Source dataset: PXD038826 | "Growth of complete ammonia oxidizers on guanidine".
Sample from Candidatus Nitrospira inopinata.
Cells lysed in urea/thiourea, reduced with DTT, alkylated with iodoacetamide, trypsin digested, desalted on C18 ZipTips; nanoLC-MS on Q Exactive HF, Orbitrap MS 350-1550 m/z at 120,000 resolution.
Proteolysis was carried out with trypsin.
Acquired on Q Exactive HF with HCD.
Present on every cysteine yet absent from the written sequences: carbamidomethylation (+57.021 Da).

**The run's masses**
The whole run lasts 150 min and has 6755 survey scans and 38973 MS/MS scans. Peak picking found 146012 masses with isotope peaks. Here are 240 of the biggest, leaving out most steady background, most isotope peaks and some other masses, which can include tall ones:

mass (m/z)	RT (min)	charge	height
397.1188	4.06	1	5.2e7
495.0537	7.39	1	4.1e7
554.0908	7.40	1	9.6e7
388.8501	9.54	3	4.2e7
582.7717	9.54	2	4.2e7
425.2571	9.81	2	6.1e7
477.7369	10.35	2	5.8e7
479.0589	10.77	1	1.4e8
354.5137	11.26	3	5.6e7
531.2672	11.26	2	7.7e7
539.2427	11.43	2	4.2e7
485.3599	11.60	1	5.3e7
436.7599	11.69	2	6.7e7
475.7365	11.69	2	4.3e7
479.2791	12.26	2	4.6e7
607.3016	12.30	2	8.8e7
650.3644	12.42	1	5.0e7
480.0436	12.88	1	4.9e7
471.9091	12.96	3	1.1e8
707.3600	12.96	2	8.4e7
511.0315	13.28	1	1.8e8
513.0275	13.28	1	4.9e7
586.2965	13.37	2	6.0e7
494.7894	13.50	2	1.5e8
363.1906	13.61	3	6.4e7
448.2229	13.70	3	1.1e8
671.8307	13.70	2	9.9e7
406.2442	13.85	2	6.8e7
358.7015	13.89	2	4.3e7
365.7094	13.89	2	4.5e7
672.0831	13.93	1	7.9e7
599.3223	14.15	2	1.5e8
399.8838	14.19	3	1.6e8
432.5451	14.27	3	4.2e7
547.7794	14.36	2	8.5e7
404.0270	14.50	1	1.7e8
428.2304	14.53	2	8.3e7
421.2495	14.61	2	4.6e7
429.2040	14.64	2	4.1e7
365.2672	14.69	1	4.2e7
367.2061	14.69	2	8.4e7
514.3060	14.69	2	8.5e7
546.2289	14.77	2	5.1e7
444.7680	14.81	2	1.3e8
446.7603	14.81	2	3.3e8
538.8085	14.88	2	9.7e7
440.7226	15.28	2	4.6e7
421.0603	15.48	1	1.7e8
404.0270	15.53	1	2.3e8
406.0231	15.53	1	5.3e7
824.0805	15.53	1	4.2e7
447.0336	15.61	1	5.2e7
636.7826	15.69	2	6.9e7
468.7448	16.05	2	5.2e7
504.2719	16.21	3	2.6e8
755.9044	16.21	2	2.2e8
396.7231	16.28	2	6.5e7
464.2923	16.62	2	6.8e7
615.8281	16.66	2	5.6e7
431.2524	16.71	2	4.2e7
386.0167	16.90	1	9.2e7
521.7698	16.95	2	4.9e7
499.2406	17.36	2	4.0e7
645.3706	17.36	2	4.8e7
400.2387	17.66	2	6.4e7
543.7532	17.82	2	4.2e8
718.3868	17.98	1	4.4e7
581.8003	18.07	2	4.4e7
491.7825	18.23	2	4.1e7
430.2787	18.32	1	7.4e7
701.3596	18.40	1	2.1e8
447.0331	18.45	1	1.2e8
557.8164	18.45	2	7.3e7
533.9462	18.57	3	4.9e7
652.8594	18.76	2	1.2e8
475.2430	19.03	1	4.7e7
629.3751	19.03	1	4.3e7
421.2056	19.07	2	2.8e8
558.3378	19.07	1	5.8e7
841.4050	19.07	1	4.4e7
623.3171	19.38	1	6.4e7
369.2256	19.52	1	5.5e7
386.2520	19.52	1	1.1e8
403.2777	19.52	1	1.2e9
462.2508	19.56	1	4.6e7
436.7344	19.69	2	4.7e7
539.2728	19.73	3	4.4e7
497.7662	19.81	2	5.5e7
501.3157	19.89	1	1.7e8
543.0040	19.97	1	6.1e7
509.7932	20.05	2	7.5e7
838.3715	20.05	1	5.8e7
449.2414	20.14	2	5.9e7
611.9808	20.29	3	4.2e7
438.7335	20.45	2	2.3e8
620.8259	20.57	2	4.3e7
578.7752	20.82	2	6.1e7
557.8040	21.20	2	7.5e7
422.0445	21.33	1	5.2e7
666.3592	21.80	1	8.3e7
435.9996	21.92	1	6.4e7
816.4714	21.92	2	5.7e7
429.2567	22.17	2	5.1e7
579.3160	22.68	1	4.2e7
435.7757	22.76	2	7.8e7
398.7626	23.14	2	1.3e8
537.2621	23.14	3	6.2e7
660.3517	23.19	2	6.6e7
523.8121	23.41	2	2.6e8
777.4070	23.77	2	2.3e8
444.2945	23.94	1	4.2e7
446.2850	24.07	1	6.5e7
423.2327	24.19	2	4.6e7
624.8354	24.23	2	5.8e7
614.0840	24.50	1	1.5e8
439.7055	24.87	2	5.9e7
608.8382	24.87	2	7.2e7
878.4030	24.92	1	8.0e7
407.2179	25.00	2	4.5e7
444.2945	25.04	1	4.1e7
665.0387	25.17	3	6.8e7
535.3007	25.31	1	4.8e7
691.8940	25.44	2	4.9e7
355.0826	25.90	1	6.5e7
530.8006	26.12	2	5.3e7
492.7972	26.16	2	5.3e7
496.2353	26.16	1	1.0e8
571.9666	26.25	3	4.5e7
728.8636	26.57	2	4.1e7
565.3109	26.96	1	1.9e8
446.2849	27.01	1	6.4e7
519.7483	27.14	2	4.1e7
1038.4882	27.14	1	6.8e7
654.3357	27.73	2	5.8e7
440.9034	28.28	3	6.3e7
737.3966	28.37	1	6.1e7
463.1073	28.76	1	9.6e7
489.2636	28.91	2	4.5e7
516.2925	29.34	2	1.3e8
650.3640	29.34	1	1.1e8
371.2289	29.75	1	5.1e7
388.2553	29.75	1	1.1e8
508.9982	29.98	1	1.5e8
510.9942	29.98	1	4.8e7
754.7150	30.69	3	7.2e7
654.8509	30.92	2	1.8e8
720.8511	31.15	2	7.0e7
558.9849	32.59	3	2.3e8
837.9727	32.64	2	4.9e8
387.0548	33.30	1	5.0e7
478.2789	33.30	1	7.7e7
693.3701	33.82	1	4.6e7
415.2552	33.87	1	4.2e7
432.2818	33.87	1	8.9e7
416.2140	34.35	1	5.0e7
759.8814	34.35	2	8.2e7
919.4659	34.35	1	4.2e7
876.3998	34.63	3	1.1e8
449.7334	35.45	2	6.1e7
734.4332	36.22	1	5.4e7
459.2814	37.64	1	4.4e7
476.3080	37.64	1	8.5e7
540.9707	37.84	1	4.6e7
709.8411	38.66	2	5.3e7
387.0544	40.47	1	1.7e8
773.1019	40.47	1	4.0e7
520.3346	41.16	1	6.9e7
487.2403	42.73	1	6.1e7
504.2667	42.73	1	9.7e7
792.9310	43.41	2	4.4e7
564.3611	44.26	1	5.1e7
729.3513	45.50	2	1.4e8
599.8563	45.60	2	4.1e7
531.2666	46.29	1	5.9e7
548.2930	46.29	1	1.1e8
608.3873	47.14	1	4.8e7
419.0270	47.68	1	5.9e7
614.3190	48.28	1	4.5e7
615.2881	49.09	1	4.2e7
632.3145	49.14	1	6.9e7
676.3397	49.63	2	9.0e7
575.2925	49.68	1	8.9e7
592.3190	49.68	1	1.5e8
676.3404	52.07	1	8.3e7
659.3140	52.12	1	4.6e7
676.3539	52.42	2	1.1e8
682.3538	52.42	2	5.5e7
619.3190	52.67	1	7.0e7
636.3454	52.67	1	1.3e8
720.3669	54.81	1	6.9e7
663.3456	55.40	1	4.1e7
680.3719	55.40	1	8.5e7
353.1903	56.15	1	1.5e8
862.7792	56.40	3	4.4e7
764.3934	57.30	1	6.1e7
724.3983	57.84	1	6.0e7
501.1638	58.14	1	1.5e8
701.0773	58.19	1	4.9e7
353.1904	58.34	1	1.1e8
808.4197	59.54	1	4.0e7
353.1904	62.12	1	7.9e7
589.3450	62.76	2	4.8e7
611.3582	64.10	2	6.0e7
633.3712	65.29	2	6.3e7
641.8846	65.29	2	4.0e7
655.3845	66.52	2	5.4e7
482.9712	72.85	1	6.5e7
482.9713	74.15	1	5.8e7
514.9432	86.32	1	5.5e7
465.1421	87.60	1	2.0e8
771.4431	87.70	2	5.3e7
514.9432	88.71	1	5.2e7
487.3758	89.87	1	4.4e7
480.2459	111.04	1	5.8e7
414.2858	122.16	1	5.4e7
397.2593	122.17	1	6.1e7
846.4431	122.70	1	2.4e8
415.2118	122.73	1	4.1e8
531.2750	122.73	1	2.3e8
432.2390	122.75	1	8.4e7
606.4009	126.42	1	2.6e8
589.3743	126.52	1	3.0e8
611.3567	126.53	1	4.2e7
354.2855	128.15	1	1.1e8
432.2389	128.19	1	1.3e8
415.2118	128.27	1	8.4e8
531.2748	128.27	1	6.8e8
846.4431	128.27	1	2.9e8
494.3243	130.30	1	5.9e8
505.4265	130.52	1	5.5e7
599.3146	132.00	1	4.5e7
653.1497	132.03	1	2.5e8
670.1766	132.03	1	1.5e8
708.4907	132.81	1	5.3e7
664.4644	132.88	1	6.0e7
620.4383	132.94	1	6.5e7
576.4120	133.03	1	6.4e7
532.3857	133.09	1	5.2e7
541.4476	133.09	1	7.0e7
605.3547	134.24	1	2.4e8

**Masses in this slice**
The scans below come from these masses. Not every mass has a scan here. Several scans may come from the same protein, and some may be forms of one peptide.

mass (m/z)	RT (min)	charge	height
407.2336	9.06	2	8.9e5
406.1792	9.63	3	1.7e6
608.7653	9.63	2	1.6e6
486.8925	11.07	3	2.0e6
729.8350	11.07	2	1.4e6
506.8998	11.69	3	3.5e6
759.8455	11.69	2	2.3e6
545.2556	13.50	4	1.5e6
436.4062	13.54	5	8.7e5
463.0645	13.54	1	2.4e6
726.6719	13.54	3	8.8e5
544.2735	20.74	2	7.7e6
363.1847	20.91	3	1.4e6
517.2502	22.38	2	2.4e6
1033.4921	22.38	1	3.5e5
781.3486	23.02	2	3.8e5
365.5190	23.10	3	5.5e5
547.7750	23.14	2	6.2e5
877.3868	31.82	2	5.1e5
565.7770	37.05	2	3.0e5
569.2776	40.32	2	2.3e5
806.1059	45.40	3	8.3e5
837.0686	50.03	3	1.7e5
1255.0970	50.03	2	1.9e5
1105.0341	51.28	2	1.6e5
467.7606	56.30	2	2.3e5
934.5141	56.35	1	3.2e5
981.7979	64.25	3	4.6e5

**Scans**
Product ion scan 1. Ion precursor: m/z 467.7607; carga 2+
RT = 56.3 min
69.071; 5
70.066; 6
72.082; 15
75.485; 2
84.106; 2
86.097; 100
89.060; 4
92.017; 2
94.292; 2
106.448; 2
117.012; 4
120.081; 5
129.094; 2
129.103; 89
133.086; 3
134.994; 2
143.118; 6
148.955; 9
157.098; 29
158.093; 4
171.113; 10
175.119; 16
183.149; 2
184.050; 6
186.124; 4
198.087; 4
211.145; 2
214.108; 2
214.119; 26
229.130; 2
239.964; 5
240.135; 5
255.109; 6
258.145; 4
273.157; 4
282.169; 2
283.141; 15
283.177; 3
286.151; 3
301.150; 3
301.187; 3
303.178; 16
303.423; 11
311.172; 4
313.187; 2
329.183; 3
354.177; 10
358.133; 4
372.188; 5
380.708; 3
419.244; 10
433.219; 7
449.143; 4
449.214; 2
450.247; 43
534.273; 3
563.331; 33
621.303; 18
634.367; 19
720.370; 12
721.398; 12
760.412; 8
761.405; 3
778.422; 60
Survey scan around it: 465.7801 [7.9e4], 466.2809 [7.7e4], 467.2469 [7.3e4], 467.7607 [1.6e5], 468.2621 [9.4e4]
Peak labels: y1 +R at 175.119, y3 +GA at 303.178, y4 +F at 450.247, y5 +I at 563.331, y5++ at 282.169, y6 +A at 634.367, y7 +S at 721.398, y8 +G at 778.422, b1 +[Carbamyl]-I at 157.098, b2 +G at 214.119, b3 +S at 301.150, b4 +A at 372.188, y1-NH3 at 158.093, y2-NH3 at 229.130, y3-NH3 at 286.151, y4-NH3 at 433.219, y8-H2O++ at 380.708, b3-H2O at 283.141, b4-H2O at 354.177, a1 at 129.103, a2 at 186.124, a3 at 273.157, GSAI internal at 329.183, imm(L/I) at 86.097, imm(F) at 120.081
Likeliest peptide: [Carbamyl]-IGSAIFGAR
Probability: 0.90
Other contenders: nothing close

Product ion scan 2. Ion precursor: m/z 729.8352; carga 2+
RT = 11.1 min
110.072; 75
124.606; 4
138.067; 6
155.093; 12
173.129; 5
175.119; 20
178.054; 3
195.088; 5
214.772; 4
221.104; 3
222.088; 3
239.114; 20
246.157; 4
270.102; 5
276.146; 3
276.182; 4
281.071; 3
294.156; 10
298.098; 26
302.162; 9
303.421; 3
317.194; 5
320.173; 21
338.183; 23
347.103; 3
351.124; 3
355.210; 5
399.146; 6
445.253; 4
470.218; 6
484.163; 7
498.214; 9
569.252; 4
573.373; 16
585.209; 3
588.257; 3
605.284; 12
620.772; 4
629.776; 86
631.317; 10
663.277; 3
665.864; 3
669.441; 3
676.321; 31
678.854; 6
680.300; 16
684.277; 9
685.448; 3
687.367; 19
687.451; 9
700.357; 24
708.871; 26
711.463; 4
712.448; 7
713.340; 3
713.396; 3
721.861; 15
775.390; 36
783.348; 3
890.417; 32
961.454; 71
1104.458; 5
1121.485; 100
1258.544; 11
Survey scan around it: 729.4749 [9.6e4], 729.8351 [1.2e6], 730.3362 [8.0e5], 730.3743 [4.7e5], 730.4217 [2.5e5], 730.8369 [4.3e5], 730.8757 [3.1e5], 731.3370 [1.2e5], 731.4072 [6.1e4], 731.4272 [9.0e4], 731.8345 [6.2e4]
Peak labels: y1 +R at 175.119, y2 +A at 246.157, y3 +A at 317.194, y4 +Q at 445.253, y5 +C at 605.284, y6 +A at 676.321, y7 +V at 775.390, y8 +D at 890.417, y9 +A at 961.454, y10 +C at 1121.485, y11 +H at 1258.544, y11++ at 629.776, y12++ +T at 680.300, b3 +VTH at 338.183, b4 +C at 498.214, b5 +A at 569.252, b6 +D at 684.277, b7 +V at 783.348, y5-NH3 at 588.257, y10-NH3 at 1104.458, y11-H2O++ at 620.772, b3-H2O at 320.173, a2 at 173.129, a4 at 470.218, TH-H2O internal at 221.104, TH internal at 239.114, HC-CO internal at 270.102, HC internal at 298.098, CAD internal at 347.103, THC internal at 399.146, HCAD internal at 484.163, imm(H) at 110.072
Likeliest peptide: VTHCADVACQAAR
Probability: 0.99
Other contenders: nothing close

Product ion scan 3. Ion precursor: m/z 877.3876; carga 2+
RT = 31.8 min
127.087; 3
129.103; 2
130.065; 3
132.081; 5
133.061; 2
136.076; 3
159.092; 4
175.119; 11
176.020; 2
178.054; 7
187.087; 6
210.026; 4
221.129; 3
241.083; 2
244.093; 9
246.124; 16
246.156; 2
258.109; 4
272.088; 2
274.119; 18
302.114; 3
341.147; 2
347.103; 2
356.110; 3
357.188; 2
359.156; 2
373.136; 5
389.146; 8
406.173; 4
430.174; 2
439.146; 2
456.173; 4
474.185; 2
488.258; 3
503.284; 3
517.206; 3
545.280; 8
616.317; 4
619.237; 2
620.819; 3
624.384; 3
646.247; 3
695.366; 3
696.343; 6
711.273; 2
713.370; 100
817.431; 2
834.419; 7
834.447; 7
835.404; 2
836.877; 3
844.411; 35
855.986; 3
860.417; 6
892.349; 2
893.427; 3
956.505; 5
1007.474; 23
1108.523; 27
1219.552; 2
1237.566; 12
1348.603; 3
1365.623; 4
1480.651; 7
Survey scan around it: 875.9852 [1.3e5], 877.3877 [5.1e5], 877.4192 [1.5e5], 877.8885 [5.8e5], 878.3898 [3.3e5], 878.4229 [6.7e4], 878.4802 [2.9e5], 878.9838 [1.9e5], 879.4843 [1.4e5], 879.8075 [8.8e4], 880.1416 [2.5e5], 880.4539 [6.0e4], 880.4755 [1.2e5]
Peak labels: y1 +R at 175.119, y2 +A at 246.156, y5 +GGQ at 488.258, y6 +G at 545.280, y7 +A at 616.317, y8 +P at 713.370, y8++ at 357.188, y9 +M at 844.411, y10 +Y at 1007.474, y11 +T at 1108.523, y12 +E at 1237.566, y13 +Q at 1365.623, y14 +D at 1480.651, b2 +SW at 274.119, b3 +D at 389.146, b4 +Q at 517.206, b5 +E at 646.247, y8-NH3 at 696.343, y12-H2O at 1219.552, y13-NH3 at 1348.603, b7-H2O at 892.349, a2 at 246.124, DQ internal at 244.093, QE internal at 258.109, WD internal at 302.114, QET-H2O internal at 341.147, QET internal at 359.156, DQE internal at 373.136, WDQ internal at 430.174, DQET internal at 474.185, imm(Y) at 136.076, imm(W) at 159.092
Likeliest peptide: SWDQETYMPAGGGQAR
Probability: 0.99
Other contenders: nothing close

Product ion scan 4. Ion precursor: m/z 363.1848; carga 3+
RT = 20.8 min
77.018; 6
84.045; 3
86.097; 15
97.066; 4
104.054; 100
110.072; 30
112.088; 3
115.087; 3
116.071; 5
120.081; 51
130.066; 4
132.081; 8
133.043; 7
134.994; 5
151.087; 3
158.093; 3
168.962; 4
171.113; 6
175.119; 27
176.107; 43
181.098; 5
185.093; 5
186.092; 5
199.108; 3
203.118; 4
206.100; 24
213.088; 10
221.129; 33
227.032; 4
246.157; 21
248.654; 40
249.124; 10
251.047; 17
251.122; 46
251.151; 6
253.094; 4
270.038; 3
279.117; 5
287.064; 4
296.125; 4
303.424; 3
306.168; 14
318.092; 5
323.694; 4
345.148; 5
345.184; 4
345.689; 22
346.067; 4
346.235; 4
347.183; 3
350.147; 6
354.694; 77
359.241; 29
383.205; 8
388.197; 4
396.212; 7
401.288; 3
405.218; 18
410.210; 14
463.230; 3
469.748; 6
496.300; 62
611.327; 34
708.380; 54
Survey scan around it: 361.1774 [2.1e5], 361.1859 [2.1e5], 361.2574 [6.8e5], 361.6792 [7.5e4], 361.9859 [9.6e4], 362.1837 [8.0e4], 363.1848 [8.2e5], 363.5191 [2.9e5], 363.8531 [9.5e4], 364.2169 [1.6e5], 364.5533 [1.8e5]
Peak labels: y1 +R at 175.119, y2 +A at 246.157, y3 +L at 359.241, y4 +H at 496.300, y4++ at 248.654, y5 +D at 611.327, y5++ at 306.168, y6 +P at 708.380, y6++ at 354.694, y7++ +T at 405.218, b2 +MF at 279.117, y1-NH3 at 158.093, y6-H2O++ at 345.689, y7-H2O++ at 396.212, y8-H2O++ at 469.748, a2 at 251.122, TP-CO internal at 171.113, TP-H2O internal at 181.098, PD-CO internal at 185.093, TP internal at 199.108, PD internal at 213.088, FT-CO internal at 221.129, FT internal at 249.124, HL internal at 251.151, DH internal at 253.094, PDH internal at 350.147, PDHL internal at 463.230, imm(L/I) at 86.097, imm(M) at 104.054, imm(H) at 110.072, imm(R-NH3) at 112.088, imm(F) at 120.081
Likeliest peptide: MFTPDHLAR
Probability: 0.99
Other contenders: nothing close

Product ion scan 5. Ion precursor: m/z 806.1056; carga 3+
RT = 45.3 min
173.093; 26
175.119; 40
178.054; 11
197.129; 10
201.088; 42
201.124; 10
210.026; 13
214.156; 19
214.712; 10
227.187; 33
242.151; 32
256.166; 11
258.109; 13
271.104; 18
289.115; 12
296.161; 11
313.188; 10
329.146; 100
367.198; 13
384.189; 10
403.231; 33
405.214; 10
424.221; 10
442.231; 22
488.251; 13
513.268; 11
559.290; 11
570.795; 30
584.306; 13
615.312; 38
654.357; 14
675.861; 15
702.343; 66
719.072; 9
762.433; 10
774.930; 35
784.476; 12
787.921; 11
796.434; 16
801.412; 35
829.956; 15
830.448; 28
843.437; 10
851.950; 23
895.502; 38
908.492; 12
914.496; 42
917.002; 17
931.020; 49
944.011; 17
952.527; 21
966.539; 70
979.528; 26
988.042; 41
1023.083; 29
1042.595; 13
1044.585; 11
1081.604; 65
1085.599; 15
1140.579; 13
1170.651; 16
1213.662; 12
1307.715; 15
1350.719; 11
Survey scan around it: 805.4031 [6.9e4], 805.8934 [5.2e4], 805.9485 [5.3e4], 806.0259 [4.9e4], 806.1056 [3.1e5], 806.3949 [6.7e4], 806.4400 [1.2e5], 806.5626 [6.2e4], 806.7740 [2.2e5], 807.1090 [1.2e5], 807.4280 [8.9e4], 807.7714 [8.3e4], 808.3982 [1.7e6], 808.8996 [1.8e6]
Peak labels: y1 +R at 175.119, y3 +VE at 403.231, y5 +PD at 615.312, y6 +S at 702.343, y7 +V at 801.412, y8 +L at 914.496, y9 +K[Carbamyl] at 1085.599, y10 +Q at 1213.662, y11 +H at 1350.719, y11++ at 675.861, y14++ +GLA at 796.434, y16++ +LQ at 917.002, y17++ +A at 952.527, y18++ +A at 988.042, y19++ +I at 1044.585, b2 +AE at 201.088, b3 +Q at 329.146, b4 +I at 442.231, b5 +A at 513.268, b6 +A at 584.306, y14-NH3++ at 787.921, y15-NH3++ at 851.950, y16-NH3++ at 908.492, y17-NH3++ at 944.011, y18-NH3++ at 979.528, b4-H2O at 424.221, a2 at 173.093, QI-CO internal at 214.156, QI internal at 242.151, IAA internal at 256.166, EQ internal at 258.109, QIA internal at 313.188
Likeliest peptide: AEQIAALQGLAHQK[Carbamyl]LVSPDVER
Probability: 0.75
Other contenders: nothing close

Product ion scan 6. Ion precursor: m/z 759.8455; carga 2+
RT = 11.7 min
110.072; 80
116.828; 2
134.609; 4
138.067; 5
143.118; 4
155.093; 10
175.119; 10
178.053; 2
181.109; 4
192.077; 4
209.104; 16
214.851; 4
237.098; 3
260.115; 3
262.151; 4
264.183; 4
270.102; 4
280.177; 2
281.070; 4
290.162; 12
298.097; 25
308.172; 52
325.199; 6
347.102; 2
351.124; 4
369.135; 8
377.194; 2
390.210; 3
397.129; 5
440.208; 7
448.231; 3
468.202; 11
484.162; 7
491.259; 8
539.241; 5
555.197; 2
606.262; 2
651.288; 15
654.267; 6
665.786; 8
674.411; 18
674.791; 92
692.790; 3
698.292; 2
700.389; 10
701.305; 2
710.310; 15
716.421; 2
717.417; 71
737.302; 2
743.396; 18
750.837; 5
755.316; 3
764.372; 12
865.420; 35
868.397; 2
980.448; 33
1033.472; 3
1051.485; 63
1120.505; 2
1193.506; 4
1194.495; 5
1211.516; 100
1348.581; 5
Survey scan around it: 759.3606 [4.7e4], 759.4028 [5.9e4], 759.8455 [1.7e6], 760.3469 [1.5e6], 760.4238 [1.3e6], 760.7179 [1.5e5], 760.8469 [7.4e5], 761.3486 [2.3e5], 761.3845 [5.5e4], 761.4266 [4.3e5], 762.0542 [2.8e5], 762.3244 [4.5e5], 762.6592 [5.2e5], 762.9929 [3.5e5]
Peak labels: y1 +R at 175.119, y2 +S at 262.151, y3 +Q at 390.210, y4 +T at 491.259, y5 +C at 651.288, y6 +L at 764.372, y7 +T at 865.420, y8 +D at 980.448, y9 +A at 1051.485, y10 +C at 1211.516, y10++ at 606.262, y11 +H at 1348.581, y11++ at 674.791, y12++ +A at 710.310, b3 +VAH at 308.172, b4 +C at 468.202, b5 +A at 539.241, b6 +D at 654.267, b7 +T at 755.316, b8 +L at 868.397, y9-H2O at 1033.472, y10-H2O at 1193.506, y10-NH3 at 1194.495, y11-H2O++ at 665.786, y12-H2O++ at 701.305, b3-H2O at 290.162, b7-H2O at 737.302, a2 at 143.118, a3 at 280.177, a4 at 440.208, p-H2O++ at 750.837, AH-CO internal at 181.109, AH internal at 209.104, HC-CO internal at 270.102, HC internal at 298.097, CAD internal at 347.102, AHC internal at 369.135, HCAD internal at 484.162, imm(H) at 110.072
Likeliest peptide: VAHCADTLCTQSR
Probability: 0.99
Other contenders: nothing close

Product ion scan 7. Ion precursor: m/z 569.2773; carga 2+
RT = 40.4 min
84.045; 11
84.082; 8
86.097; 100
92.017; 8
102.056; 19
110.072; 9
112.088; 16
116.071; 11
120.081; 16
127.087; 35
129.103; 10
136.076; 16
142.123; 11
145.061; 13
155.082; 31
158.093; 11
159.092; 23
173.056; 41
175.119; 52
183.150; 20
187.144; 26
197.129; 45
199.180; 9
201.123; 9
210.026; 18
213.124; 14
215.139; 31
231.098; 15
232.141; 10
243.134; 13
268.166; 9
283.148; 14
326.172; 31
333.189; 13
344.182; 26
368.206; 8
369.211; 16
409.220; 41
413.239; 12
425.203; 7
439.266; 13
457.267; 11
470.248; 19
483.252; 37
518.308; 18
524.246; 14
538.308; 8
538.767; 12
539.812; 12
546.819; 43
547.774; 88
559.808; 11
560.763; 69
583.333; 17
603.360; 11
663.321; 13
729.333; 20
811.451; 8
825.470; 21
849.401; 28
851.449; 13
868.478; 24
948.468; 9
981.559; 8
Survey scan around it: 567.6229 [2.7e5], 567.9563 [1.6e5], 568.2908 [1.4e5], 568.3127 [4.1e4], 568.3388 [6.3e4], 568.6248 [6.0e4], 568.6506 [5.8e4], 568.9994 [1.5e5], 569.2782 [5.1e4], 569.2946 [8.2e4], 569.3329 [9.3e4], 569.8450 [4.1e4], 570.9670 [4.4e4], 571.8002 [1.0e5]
Peak labels: y1 +R at 175.119, y3 +FS at 409.220, y4 +D at 524.246, y7++ +VWR at 483.252, b1 +[Carbamyl]-E at 173.056, b5 at 729.333, y1-NH3 at 158.093, y5-NH3 at 663.321, y6-NH3 at 849.401, y6-NH3++ at 425.203, y7-NH3 at 948.468, a1 at 145.061, p-NH3++ at 560.763, imm(E-H2O) at 84.045, imm(E) at 102.056, imm(R-NH3) at 112.088, imm(F) at 120.081, imm(W) at 159.092
Likeliest peptide: [Carbamyl]-EVWRDFSR
Probability: 0.90
Other contenders: nothing close

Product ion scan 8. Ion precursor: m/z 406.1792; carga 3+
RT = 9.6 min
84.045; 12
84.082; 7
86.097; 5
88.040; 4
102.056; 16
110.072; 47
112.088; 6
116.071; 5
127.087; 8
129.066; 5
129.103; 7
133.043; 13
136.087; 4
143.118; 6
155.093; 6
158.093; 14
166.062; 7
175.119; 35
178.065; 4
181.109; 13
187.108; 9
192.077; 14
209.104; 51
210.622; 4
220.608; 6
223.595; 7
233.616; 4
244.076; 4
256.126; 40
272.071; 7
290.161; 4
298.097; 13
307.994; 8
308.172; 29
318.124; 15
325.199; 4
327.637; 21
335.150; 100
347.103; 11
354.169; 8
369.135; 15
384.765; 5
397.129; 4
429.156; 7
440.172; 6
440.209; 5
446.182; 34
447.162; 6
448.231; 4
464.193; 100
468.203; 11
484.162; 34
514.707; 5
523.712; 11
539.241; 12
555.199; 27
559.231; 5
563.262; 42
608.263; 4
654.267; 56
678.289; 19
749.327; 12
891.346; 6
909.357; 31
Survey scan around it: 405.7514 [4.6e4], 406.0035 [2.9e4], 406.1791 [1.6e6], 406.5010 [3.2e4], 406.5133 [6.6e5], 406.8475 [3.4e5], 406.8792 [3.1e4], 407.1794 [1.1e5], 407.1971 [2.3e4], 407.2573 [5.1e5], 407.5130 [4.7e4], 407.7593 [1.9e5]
Peak labels: y1 +R at 175.119, y2 +C at 335.150, y3 +E at 464.193, y4 +V at 563.262, y5 +D at 678.289, y6 +A at 749.327, y7 +C at 909.357, y8++ +H at 523.712, y9++ +A at 559.231, b3 +VAH at 308.172, b4 +C at 468.203, b5 +A at 539.241, b6 +D at 654.267, b6++ at 327.637, y1-NH3 at 158.093, y2-NH3 at 318.124, y3-H2O at 446.182, y3-NH3 at 447.162, y3-H2O++ at 223.595, y7-H2O at 891.346, y8-H2O++ at 514.707, b3-H2O at 290.161, a2 at 143.118, a4 at 440.209, AH-CO internal at 181.109, AH internal at 209.104, HC internal at 298.097, CAD internal at 347.103, AHC internal at 369.135, AHCA internal at 440.172, HCAD internal at 484.162, imm(E-H2O) at 84.045, imm(D) at 88.040, imm(E) at 102.056, imm(H) at 110.072, imm(R-NH3) at 112.088, imm(C(cam)) at 133.043
Likeliest peptide: VAHCADVECR
Probability: 0.99
Other contenders: nothing close

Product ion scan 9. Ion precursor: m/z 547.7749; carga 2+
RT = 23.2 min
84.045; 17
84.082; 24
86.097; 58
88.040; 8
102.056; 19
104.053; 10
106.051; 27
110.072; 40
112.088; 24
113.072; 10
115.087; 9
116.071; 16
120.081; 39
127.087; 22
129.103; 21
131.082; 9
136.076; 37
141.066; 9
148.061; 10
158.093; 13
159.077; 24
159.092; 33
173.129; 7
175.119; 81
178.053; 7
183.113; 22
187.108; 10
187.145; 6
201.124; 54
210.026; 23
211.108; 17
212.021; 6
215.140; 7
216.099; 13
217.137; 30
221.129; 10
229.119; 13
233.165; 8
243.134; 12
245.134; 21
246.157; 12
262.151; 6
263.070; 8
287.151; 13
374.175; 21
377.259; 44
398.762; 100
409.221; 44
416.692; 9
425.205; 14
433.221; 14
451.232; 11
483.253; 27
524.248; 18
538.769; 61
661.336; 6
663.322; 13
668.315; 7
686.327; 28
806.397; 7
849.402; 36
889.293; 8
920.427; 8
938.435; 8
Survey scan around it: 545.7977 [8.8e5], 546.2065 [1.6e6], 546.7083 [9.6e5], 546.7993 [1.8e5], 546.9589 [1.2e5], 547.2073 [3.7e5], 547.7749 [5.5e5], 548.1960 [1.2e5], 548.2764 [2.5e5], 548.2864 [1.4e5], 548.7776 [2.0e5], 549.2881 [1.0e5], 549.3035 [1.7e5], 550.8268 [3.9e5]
Relative to scan 7, the neutral mass is about 43.00 Da lighter. The peaks in common include scan 7's y1, y3, y4 and y7++. Shifted by that mass: scan 7's b5 to 686.327.
Peak labels: y1 +R at 175.119, y2 +S at 262.151, y3 +F at 409.221, y4 +D at 524.248, y7++ +VWR at 483.253, b2 +EV at 229.119, b5 +WRD at 686.327, b7 +FS at 920.427, y1-NH3 at 158.093, y5-NH3 at 663.322, y6-NH3 at 849.402, y6-NH3++ at 425.205, b2-H2O at 211.108, b5-H2O at 668.315, a1 at 102.056, a2 at 201.124, p-H2O++ at 538.769, imm(E-H2O) at 84.045, imm(D) at 88.040, imm(R-NH3) at 112.088, imm(F) at 120.081, imm(W) at 159.092
Likeliest peptide: EVWRDFSR
Probability: 0.90
Other contenders: nothing close

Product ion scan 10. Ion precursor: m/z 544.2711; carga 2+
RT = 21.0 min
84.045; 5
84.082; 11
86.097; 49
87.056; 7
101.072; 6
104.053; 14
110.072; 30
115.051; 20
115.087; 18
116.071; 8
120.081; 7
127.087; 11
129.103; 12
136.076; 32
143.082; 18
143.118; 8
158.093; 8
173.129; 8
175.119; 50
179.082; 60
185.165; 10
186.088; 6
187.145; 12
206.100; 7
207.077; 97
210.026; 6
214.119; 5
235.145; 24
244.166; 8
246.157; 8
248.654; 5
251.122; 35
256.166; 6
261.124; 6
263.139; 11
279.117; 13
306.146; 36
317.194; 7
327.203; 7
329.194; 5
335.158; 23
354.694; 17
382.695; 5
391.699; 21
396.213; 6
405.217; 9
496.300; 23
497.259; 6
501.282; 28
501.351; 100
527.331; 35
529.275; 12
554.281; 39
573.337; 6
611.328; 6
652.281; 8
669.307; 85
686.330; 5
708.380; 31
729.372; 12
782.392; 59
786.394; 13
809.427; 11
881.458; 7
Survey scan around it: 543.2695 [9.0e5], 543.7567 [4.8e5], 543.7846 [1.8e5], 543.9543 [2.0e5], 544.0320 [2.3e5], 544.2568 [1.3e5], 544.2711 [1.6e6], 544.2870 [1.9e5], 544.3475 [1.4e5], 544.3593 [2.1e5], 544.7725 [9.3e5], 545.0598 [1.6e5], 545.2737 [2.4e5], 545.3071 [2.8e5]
Same neutral mass as scan 4, at another charge and at about the same time. Recurring here: scan 4's y1, y2, y4, y4++, y5, y6, y6++ and y7++.
Peak labels: y1 +R at 175.119, y2 +A at 246.157, y4 +HL at 496.300, y4++ at 248.654, y5 +D at 611.328, y6 +P at 708.380, y6++ at 354.694, y7 +T at 809.427, y7++ at 405.217, b2 +MF at 279.117, y1-NH3 at 158.093, y7-H2O++ at 396.213, a2 at 251.122, imm(L/I) at 86.097, imm(M) at 104.053, imm(H) at 110.072, imm(F) at 120.081
Likeliest peptide: MFTPDHLAR
Probability: 0.98
Other contenders: nothing close

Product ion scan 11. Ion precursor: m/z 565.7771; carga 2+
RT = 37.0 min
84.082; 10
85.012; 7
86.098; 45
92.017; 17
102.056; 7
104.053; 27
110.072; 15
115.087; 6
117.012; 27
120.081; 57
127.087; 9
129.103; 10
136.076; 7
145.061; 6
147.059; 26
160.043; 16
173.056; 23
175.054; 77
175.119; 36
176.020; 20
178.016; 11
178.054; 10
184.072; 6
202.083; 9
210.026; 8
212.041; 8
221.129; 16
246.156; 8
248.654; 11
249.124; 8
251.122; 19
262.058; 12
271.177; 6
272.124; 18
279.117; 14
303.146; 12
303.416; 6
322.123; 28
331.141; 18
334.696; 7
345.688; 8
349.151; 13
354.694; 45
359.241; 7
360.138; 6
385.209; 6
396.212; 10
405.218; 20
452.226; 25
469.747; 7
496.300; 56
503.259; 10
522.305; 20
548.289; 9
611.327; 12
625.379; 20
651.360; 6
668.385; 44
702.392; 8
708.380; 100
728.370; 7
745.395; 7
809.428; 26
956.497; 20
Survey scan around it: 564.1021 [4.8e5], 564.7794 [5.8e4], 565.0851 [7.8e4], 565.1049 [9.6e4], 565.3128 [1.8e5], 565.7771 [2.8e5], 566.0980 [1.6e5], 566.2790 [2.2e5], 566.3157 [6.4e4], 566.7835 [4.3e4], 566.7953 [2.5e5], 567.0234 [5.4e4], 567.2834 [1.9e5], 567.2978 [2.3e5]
Compared with scan 4, this peptide measures about 43.01 Da heavier. Recurring here: that scan's y2, y3, y4, y4++, y5, y6, y6++ and y7++. Moved by the same mass: that scan's b2 to 322.123.
Peak labels: y1 +R at 175.119, y2 +A at 246.156, y3 +L at 359.241, y4 +H at 496.300, y4++ at 248.654, y5 +D at 611.327, y6 +P at 708.380, y6++ at 354.694, y7 +T at 809.428, y7++ at 405.218, y8 +F at 956.497, b1 +[Carbamyl]-M at 175.054, b2 +F at 322.123, y6-H2O++ at 345.688, y7-H2O++ at 396.212, y8-H2O++ at 469.747, a1 at 147.059, FT-CO internal at 221.129, FT internal at 249.124, imm(L/I) at 86.098, imm(M) at 104.053, imm(H) at 110.072, imm(F) at 120.081
Likeliest peptide: [Carbamyl]-MFTPDHLAR
Probability: 0.90
Other contenders: nothing close

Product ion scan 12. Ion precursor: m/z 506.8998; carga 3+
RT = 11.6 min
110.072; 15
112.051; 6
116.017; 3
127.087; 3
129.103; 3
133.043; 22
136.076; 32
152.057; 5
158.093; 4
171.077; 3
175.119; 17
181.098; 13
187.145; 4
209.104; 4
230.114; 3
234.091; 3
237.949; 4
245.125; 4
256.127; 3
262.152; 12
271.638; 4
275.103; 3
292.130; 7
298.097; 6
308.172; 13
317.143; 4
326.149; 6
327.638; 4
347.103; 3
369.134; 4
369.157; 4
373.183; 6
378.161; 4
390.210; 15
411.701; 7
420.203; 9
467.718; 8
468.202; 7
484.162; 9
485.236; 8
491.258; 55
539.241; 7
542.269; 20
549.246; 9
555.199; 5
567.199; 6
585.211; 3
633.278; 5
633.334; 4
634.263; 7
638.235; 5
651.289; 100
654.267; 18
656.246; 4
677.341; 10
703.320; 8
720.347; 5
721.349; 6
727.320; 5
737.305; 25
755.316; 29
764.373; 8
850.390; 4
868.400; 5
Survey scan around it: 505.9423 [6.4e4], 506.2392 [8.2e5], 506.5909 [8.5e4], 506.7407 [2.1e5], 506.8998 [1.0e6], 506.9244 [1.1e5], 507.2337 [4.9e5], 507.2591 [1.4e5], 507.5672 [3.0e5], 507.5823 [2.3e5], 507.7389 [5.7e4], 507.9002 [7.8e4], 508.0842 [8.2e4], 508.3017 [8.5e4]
Same neutral mass as scan 6, at another charge and at about the same time. The peaks in common include scan 6's b7, b8, y1, y2, y3, y4, y5 and y6.
Peak labels: y1 +R at 175.119, y2 +S at 262.152, y3 +Q at 390.210, y4 +T at 491.258, y5 +C at 651.289, y5++ at 326.149, y6 +L at 764.373, b3 +VAH at 308.172, b4 +C at 468.202, b5 +A at 539.241, b6 +D at 654.267, b6++ at 327.638, b7 +T at 755.316, b7++ at 378.161, b8 +L at 868.400, y1-NH3 at 158.093, y2-NH3 at 245.125, y3-NH3 at 373.183, y5-H2O at 633.278, y5-NH3 at 634.263, y5-H2O++ at 317.143, b7-H2O at 737.305, b7-H2O++ at 369.157, b8-H2O at 850.390, a7 at 727.320, AH internal at 209.104, TQ internal at 230.114, HC internal at 298.097, CAD internal at 347.103, AHC internal at 369.134, HCAD internal at 484.162, imm(H) at 110.072, imm(C(cam)) at 133.043
Likeliest peptide: VAHCADTLCTQSR
Probability: 0.99
Other contenders: nothing close

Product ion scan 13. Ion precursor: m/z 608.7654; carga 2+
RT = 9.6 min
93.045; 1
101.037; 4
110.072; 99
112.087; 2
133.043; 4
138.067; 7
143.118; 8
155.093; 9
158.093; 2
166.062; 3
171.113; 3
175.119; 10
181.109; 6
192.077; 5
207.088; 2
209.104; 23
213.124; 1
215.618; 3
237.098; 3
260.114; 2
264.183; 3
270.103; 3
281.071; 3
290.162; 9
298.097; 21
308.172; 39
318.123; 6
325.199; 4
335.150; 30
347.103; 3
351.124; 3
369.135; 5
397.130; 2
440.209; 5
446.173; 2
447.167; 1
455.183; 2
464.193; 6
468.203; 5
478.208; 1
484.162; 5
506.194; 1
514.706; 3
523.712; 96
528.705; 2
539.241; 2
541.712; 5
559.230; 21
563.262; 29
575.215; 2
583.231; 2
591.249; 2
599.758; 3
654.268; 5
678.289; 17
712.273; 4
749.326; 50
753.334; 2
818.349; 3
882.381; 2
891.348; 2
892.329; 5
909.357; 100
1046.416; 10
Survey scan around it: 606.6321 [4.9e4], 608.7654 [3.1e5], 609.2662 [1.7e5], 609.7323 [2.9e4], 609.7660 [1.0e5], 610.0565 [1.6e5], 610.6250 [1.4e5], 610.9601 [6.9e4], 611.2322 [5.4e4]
Same neutral mass as scan 8, at another charge and at about the same time. Shared peaks include that scan's y2, y3, y4, y5, y6, y7, y8++ and y9++.
Peak labels: y1 +R at 175.119, y2 +C at 335.150, y3 +E at 464.193, y4 +V at 563.262, y5 +D at 678.289, y6 +A at 749.326, y7 +C at 909.357, y7++ at 455.183, y8 +H at 1046.416, y8++ at 523.712, y9++ +A at 559.230, b2 +VA at 171.113, b3 +H at 308.172, b4 +C at 468.203, b5 +A at 539.241, b6 +D at 654.268, b7 +V at 753.334, b8 +E at 882.381, y1-NH3 at 158.093, y2-NH3 at 318.123, y3-NH3 at 447.167, y7-H2O at 891.348, y7-NH3 at 892.329, y8-H2O++ at 514.706, b3-H2O at 290.162, a2 at 143.118, a4 at 440.209, p-H2O++ at 599.758, AH-CO internal at 181.109, AH internal at 209.104, HC-CO internal at 270.103, HC internal at 298.097, CAD internal at 347.103, AHC internal at 369.135, CADV internal at 446.173, HCAD internal at 484.162, imm(H) at 110.072, imm(R-NH3) at 112.087, imm(C(cam)) at 133.043
Likeliest peptide: VAHCADVECR
Probability: 0.99
Other contenders: nothing close

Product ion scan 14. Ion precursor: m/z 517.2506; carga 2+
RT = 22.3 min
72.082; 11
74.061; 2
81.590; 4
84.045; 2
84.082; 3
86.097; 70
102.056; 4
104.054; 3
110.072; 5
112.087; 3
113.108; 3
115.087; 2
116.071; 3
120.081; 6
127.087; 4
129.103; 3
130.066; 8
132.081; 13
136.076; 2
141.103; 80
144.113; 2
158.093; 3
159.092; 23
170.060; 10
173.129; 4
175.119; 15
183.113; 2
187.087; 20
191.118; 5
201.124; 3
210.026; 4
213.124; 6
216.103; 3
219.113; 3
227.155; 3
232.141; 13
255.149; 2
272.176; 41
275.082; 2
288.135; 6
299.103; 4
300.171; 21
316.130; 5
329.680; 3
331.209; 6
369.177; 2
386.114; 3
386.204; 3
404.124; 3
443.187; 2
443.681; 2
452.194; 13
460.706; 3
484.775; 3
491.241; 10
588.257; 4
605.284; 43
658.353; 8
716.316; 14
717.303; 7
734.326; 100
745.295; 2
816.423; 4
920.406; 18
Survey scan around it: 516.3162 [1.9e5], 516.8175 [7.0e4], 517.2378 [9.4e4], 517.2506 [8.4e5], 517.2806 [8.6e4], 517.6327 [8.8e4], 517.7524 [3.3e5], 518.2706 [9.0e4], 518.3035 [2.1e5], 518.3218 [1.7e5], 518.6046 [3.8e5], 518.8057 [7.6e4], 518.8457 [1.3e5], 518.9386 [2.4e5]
Peak labels: y1 +R at 175.119, y2 +G at 232.141, y3 +V at 331.209, y4 +C at 491.241, y5 +N at 605.284, y6 +E at 734.326, y7 +W at 920.406, y7++ at 460.706, b2 +LW at 300.171, y1-NH3 at 158.093, y5-NH3 at 588.257, y6-H2O at 716.316, y6-NH3 at 717.303, y7-NH3++ at 452.194, a2 at 272.176, NC internal at 275.082, WE-CO internal at 288.135, WE internal at 316.130, ENC-H2O internal at 386.114, ENC internal at 404.124, imm(V) at 72.082, imm(E-H2O) at 84.045, imm(L/I) at 86.097, imm(E) at 102.056, imm(R-NH3) at 112.087, imm(W) at 159.092
Likeliest peptide: LWENCVGR
Probability: 0.99
Other contenders: nothing close

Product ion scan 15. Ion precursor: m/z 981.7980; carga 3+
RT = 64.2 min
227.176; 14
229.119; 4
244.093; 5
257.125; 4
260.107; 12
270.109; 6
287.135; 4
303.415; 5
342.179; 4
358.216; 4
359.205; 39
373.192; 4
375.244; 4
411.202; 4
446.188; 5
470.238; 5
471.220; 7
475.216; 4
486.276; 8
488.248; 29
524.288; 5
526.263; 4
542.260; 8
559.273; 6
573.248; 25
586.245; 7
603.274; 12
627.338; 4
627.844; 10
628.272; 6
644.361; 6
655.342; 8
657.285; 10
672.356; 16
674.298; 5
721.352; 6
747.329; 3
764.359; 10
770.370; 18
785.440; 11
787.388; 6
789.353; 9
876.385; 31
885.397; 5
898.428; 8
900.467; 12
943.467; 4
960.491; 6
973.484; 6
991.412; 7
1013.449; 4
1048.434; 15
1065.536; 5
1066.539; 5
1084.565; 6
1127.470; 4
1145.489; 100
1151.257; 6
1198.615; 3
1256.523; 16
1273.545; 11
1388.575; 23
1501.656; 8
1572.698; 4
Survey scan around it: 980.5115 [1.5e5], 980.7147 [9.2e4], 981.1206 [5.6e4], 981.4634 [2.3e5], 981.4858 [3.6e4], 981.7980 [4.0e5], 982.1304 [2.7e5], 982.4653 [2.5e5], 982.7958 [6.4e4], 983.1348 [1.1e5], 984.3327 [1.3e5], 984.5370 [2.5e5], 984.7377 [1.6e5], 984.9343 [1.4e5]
Peak labels: y3 +PSR at 359.205, y4 +E at 488.248, y5 +D at 603.274, y6 +W at 789.353, y7 +S at 876.385, y8 +D at 991.412, y9 +G at 1048.434, y10 +P at 1145.489, y10++ at 573.248, y11 +Q at 1273.545, y12 +D at 1388.575, y13 +L at 1501.656, y14 +A at 1572.698, b2 +LL at 227.176, b3 +M at 358.216, b4 +Q at 486.276, b5 +W at 672.356, b6 +I at 785.440, b7 +D at 900.467, y3-NH3 at 342.179, y4-H2O at 470.238, y4-NH3 at 471.220, y5-NH3 at 586.245, y10-H2O at 1127.470, y11-NH3 at 1256.523, y11-H2O++ at 628.272, y19-NH3++ at 1013.449, b9-H2O at 1066.539, a5 at 644.361, ID internal at 229.119, DQ internal at 244.093, GQA internal at 257.125, MQ internal at 260.107, PGD internal at 270.109, TGQ internal at 287.135, LMQ internal at 373.192, MQW internal at 446.188, PSTGQA internal at 542.260, LMQW internal at 559.273
Likeliest peptide: LLMQWIDPSTGQALDQPGDSWDEPSR with an M+1 precursor
Probability: 0.99
Other contenders: nothing close

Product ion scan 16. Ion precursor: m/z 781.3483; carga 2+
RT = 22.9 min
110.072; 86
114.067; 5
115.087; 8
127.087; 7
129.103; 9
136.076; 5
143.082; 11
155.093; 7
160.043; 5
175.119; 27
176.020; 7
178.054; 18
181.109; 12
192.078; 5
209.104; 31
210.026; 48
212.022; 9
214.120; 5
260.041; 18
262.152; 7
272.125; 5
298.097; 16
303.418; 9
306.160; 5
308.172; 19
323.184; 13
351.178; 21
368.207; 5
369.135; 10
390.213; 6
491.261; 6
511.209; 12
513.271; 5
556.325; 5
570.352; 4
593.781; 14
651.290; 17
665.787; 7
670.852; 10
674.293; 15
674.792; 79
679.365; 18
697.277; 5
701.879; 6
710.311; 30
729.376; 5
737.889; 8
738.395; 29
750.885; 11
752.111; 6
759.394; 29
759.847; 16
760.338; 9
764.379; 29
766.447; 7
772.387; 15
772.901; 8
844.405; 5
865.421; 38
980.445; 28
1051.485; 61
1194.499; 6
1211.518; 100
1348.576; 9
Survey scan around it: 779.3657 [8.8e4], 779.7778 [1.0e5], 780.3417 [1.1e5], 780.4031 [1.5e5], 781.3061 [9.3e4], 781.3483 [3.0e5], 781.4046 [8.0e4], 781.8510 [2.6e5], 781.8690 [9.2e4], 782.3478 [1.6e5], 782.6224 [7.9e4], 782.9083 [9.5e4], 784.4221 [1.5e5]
Against scan 12, this peptide measures about 43.00 Da heavier. Shared peaks include scan 12's y1, y2, y3, y4, y5 and y6. Moved by the same mass: that scan's b3 to 351.178, b4 to 511.209, b6 to 697.277.
Peak labels: y1 +R at 175.119, y2 +S at 262.152, y3 +Q at 390.213, y4 +T at 491.261, y5 +C at 651.290, y6 +L at 764.379, y7 +T at 865.421, y8 +D at 980.445, y9 +A at 1051.485, y10 +C at 1211.518, y11 +H at 1348.576, y11++ at 674.792, y12++ +A at 710.311, b1 +[Carbamyl]-V at 143.082, b2 +A at 214.120, b3 +H at 351.178, b4 +C at 511.209, b6 +AD at 697.277, y10-NH3 at 1194.499, y11-H2O++ at 665.787, a1 at 115.087, a3 at 323.184, AH-CO internal at 181.109, AH internal at 209.104, HC internal at 298.097, AHC internal at 369.135, imm(H) at 110.072
Likeliest peptide: [Carbamyl]-VAHCADTLCTQSR
Probability: 0.90
Other contenders: nothing close

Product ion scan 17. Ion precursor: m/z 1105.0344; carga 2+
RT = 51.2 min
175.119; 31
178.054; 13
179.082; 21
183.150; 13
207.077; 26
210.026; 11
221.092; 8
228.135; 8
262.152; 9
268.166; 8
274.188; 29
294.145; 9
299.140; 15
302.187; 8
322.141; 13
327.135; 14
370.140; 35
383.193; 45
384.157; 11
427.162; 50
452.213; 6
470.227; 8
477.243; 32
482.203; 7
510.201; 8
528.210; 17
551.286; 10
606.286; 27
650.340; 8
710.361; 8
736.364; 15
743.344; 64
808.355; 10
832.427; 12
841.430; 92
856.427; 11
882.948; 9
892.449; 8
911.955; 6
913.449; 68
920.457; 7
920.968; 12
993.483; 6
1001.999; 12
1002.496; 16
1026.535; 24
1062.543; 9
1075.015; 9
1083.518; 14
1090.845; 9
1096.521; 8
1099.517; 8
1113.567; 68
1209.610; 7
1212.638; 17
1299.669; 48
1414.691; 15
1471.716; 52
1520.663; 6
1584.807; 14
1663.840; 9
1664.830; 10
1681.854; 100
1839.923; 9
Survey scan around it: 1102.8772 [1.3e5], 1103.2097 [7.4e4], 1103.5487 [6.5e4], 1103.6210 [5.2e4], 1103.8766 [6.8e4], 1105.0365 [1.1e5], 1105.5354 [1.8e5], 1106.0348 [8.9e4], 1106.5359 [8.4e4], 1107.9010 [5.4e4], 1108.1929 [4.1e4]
Peak labels: y1 +R at 175.119, y2 +S at 262.152, y4 +SQ at 477.243, y5 +E at 606.286, y6 +H at 743.344, y7 +I at 856.427, y8 +G at 913.449, y9 +L at 1026.535, y10 +S at 1113.567, y11 +V at 1212.638, y12 +S at 1299.669, y12++ at 650.340, y13 +D at 1414.691, y14 +G at 1471.716, y14++ at 736.364, y15 +L at 1584.807, y16 +P at 1681.854, y16++ at 841.430, y18 +GT at 1839.923, y18++ at 920.457, y19++ +Y at 1001.999, b1 +[Carbamyl]-Y at 207.077, b2 +Y at 370.140, b3 +G at 427.162, b4 +T at 528.210, y16-H2O at 1663.840, y16-NH3 at 1664.830, y16-H2O++ at 832.427, y17-H2O++ at 882.948, y18-NH3++ at 911.955, y19-NH3++ at 993.483, b4-H2O at 510.201, a1 at 179.082, p-NH3++ at 1096.521, YG internal at 221.092, PLG internal at 268.166, YGT internal at 322.141, PLGD internal at 383.193, PLGDS internal at 470.227, HESQ internal at 482.203, y19++ M+1 at 1002.496
Likeliest peptide: [Carbamyl]-YYGTPLGDSVSLGIHESQSR
Probability: 0.90
Other contenders: nothing close

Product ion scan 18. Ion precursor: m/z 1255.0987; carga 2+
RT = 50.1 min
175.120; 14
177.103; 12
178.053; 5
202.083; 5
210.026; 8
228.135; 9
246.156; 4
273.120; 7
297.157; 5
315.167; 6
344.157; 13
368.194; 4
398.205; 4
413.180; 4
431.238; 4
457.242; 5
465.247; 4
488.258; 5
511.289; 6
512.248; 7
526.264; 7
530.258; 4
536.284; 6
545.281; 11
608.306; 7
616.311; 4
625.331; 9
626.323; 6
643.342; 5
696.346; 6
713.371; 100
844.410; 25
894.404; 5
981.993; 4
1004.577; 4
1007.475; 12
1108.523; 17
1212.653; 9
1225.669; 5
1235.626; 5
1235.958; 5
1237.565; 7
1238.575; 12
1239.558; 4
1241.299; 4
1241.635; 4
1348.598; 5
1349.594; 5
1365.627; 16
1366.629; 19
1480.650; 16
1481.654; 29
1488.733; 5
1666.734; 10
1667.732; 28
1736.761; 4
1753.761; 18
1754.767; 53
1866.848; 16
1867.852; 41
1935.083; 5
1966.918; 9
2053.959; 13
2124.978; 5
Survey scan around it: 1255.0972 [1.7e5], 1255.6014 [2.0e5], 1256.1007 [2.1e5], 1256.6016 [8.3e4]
Relative to scan 3, this peptide measures about 755.42 Da heavier. The peaks in common include that scan's y6, y8, y9, y10, y11, y12, y13 and y14.
Peak labels: y1 +R at 175.120, y2 +A at 246.156, y4 +GQ at 431.238, y5 +G at 488.258, y6 +G at 545.281, y8 +PA at 713.371, y9 +M at 844.410, y10 +Y at 1007.475, y11 +T at 1108.523, y12 +E at 1237.565, y13 +Q at 1365.627, y14 +D at 1480.650, y15 +W at 1666.734, y16 +S at 1753.761, y17 +L at 1866.848, b2 +IN at 228.135, b3 +S at 315.167, b5 +AA at 457.242, b7 +SV at 643.342, y8-NH3 at 696.346, y13-NH3 at 1348.598, b3-H2O at 297.157, b4-H2O at 368.194, b6-H2O at 526.264, b7-H2O at 625.331, NS internal at 202.083, NSA internal at 273.120, NSAA internal at 344.157, y13-NH3 M+1 at 1349.594, y13 M+1 at 1366.629
Likeliest peptide: INSAASVLSWDQETYMPAGGGQAR
Probability: 0.99
Other contenders: nothing close

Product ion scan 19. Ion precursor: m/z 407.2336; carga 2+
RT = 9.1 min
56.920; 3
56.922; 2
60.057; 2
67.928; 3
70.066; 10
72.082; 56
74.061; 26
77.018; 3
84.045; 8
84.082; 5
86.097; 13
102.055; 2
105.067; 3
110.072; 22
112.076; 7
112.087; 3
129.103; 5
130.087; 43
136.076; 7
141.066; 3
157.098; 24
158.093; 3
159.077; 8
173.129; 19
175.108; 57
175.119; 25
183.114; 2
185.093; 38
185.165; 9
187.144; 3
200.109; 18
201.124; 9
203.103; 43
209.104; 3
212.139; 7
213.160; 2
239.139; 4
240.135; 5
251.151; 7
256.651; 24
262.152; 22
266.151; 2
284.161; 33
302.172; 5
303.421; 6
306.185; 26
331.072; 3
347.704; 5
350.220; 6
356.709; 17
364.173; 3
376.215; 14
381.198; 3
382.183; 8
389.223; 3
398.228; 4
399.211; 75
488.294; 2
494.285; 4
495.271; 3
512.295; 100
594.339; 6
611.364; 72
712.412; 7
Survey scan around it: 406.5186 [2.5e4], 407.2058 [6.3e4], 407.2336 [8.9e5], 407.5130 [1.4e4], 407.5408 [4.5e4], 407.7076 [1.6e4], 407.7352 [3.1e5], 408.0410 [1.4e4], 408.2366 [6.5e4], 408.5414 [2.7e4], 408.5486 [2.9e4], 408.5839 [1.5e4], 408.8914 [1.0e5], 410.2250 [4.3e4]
Peak labels: y1 +R at 175.119, y2 +S at 262.152, y3 +H at 399.211, y4 +L at 512.295, y4++ at 256.651, y5 +V at 611.364, y5++ at 306.185, y6 +T at 712.412, y6++ at 356.709, b2 +TT at 203.103, b3 +V at 302.172, y1-NH3 at 158.093, y3-H2O at 381.198, y3-NH3 at 382.183, y4-H2O at 494.285, y4-NH3 at 495.271, y5-NH3 at 594.339, y6-H2O++ at 347.704, b2-H2O at 185.093, b3-H2O at 284.161, a1 at 74.061, a2 at 175.108, p-H2O++ at 398.228, TV-CO internal at 173.129, TV-H2O internal at 183.114, VL-CO internal at 185.165, TV internal at 201.124, VL internal at 213.160, LH internal at 251.151, VLH internal at 350.220, imm(V) at 72.082, imm(L/I) at 86.097, imm(H) at 110.072, imm(R-NH3) at 112.087
Likeliest peptide: TTVLHSR
Probability: 0.99
Other contenders: nothing close

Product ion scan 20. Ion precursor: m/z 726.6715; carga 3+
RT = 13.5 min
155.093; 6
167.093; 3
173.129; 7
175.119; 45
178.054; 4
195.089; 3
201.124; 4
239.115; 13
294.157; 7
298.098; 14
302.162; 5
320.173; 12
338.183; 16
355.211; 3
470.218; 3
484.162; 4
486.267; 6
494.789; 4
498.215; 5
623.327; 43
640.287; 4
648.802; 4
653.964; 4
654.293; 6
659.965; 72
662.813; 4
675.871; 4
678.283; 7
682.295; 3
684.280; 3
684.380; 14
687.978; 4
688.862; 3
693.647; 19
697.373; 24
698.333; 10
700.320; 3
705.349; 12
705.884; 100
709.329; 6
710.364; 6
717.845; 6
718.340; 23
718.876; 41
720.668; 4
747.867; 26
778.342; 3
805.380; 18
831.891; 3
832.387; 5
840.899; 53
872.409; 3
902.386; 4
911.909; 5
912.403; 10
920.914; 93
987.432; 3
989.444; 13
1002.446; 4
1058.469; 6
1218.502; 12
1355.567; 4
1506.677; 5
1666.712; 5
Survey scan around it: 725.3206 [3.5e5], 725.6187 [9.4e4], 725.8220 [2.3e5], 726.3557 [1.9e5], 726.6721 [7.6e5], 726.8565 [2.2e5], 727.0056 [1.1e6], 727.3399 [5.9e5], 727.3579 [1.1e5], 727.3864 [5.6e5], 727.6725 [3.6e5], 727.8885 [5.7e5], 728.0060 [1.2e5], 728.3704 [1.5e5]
Against scan 2, this peptide measures about 719.34 Da heavier. The peaks in common include that scan's b3, b4, b6 and y1. Moved by the same mass, divided by the ion's charge: scan 2's y11++ to 989.444 (y17++ here).
Peak labels: y1 +R at 175.119, y4 +PVD at 486.267, y5 +H at 623.327, y11++ at 662.813, y12++ +A at 698.333, y13++ +V at 747.867, y14++ +D at 805.380, y15++ +A at 840.899, y16++ +C at 920.914, y17++ +H at 989.444, y17+++ at 659.965, y18+++ +T at 693.647, b2 +VT at 201.124, b3 +H at 338.183, b4 +C at 498.215, b6 +AD at 684.280, b14++ at 778.342, b18++ at 1002.446, y15-H2O++ at 831.891, y15-NH3++ at 832.387, y16-H2O++ at 911.909, y16-NH3++ at 912.403, b3-H2O at 320.173, a2 at 173.129, a4 at 470.218, p-H2O+++ at 720.668, TH internal at 239.115, HC internal at 298.098, HCAD internal at 484.162
Likeliest peptide: VTHCADVACQAARDHPVDR
Probability: 0.99
Other contenders: nothing close

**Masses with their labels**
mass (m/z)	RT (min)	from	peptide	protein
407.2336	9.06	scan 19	TTVLHSR	Uncharacterized protein (A0A0S4KUG9)
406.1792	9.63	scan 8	VAHCADVECR	Uncharacterized protein (A0A0S4KUG9)
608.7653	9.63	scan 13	VAHCADVECR	Uncharacterized protein (A0A0S4KUG9)
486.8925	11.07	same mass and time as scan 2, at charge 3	VTHCADVACQAAR	Uncharacterized protein (A0A0S4KUG9)
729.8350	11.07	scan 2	VTHCADVACQAAR	Uncharacterized protein (A0A0S4KUG9)
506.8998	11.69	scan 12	VAHCADTLCTQSR	Uncharacterized protein (A0A0S4KUG9)
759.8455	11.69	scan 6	VAHCADTLCTQSR	Uncharacterized protein (A0A0S4KUG9)
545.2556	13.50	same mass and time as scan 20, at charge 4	VTHCADVACQAARDHPVDR	Uncharacterized protein (A0A0S4KUG9)
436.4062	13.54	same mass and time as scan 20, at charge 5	VTHCADVACQAARDHPVDR	Uncharacterized protein (A0A0S4KUG9)
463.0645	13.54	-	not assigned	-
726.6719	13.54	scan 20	VTHCADVACQAARDHPVDR	Uncharacterized protein (A0A0S4KUG9)
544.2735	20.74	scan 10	MFTPDHLAR	Metal-dependent carboxypeptidase (A0A0S4KQY7)
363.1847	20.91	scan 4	MFTPDHLAR	Metal-dependent carboxypeptidase (A0A0S4KQY7)
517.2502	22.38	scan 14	LWENCVGR	Metal-dependent carboxypeptidase (A0A0S4KQY7)
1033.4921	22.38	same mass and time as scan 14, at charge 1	LWENCVGR	Metal-dependent carboxypeptidase (A0A0S4KQY7)
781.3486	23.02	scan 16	[Carbamyl]-VAHCADTLCTQSR	Uncharacterized protein (A0A0S4KUG9)
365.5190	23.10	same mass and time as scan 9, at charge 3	EVWRDFSR	Metal-dependent carboxypeptidase (A0A0S4KQY7)
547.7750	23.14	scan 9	EVWRDFSR	Metal-dependent carboxypeptidase (A0A0S4KQY7)
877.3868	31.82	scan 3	SWDQETYMPAGGGQAR	Metal-dependent carboxypeptidase (A0A0S4KQY7)
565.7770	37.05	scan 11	[Carbamyl]-MFTPDHLAR	Metal-dependent carboxypeptidase (A0A0S4KQY7)
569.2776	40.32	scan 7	[Carbamyl]-EVWRDFSR	Metal-dependent carboxypeptidase (A0A0S4KQY7)
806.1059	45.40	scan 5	AEQIAALQGLAHQK[Carbamyl]LVSPDVER (uncertain)	Metal-dependent carboxypeptidase (A0A0S4KQY7), if the peptide is right
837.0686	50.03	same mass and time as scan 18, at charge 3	INSAASVLSWDQETYMPAGGGQAR	Metal-dependent carboxypeptidase (A0A0S4KQY7)
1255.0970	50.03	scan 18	INSAASVLSWDQETYMPAGGGQAR	Metal-dependent carboxypeptidase (A0A0S4KQY7)
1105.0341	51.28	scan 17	[Carbamyl]-YYGTPLGDSVSLGIHESQSR	Metal-dependent carboxypeptidase (A0A0S4KQY7)
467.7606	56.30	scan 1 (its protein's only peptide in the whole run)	[Carbamyl]-IGSAIFGAR	yggS (rests on one peptide)
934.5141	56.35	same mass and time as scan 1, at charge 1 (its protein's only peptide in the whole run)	[Carbamyl]-IGSAIFGAR	yggS (rests on one peptide)
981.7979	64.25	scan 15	LLMQWIDPSTGQALDQPGDSWDEPSR with an M+1 precursor	Metal-dependent carboxypeptidase (A0A0S4KQY7)

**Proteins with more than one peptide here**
- Scans 2, 6, 8, 12, 13, 16, 19 and 20: 5 peptides of Uncharacterized protein (NITINOP_1004, A0A0S4KUG9, Candidatus Nitrospira). These scans cover residues 486-498, 586-604, 636-645 and 649-655 of its 750 residues.
- Scans 3, 4, 7, 9, 10, 11, 14, 15, 17 and 18: 7 peptides of Metal-dependent carboxypeptidase (NITINOP_1893, A0A0S4KQY7, Candidatus Nitrospira). These scans cover residues 20-43, 66-91, 96-103, 289-316 and 476-484 of its 510 residues. Scan 5 may belong here too.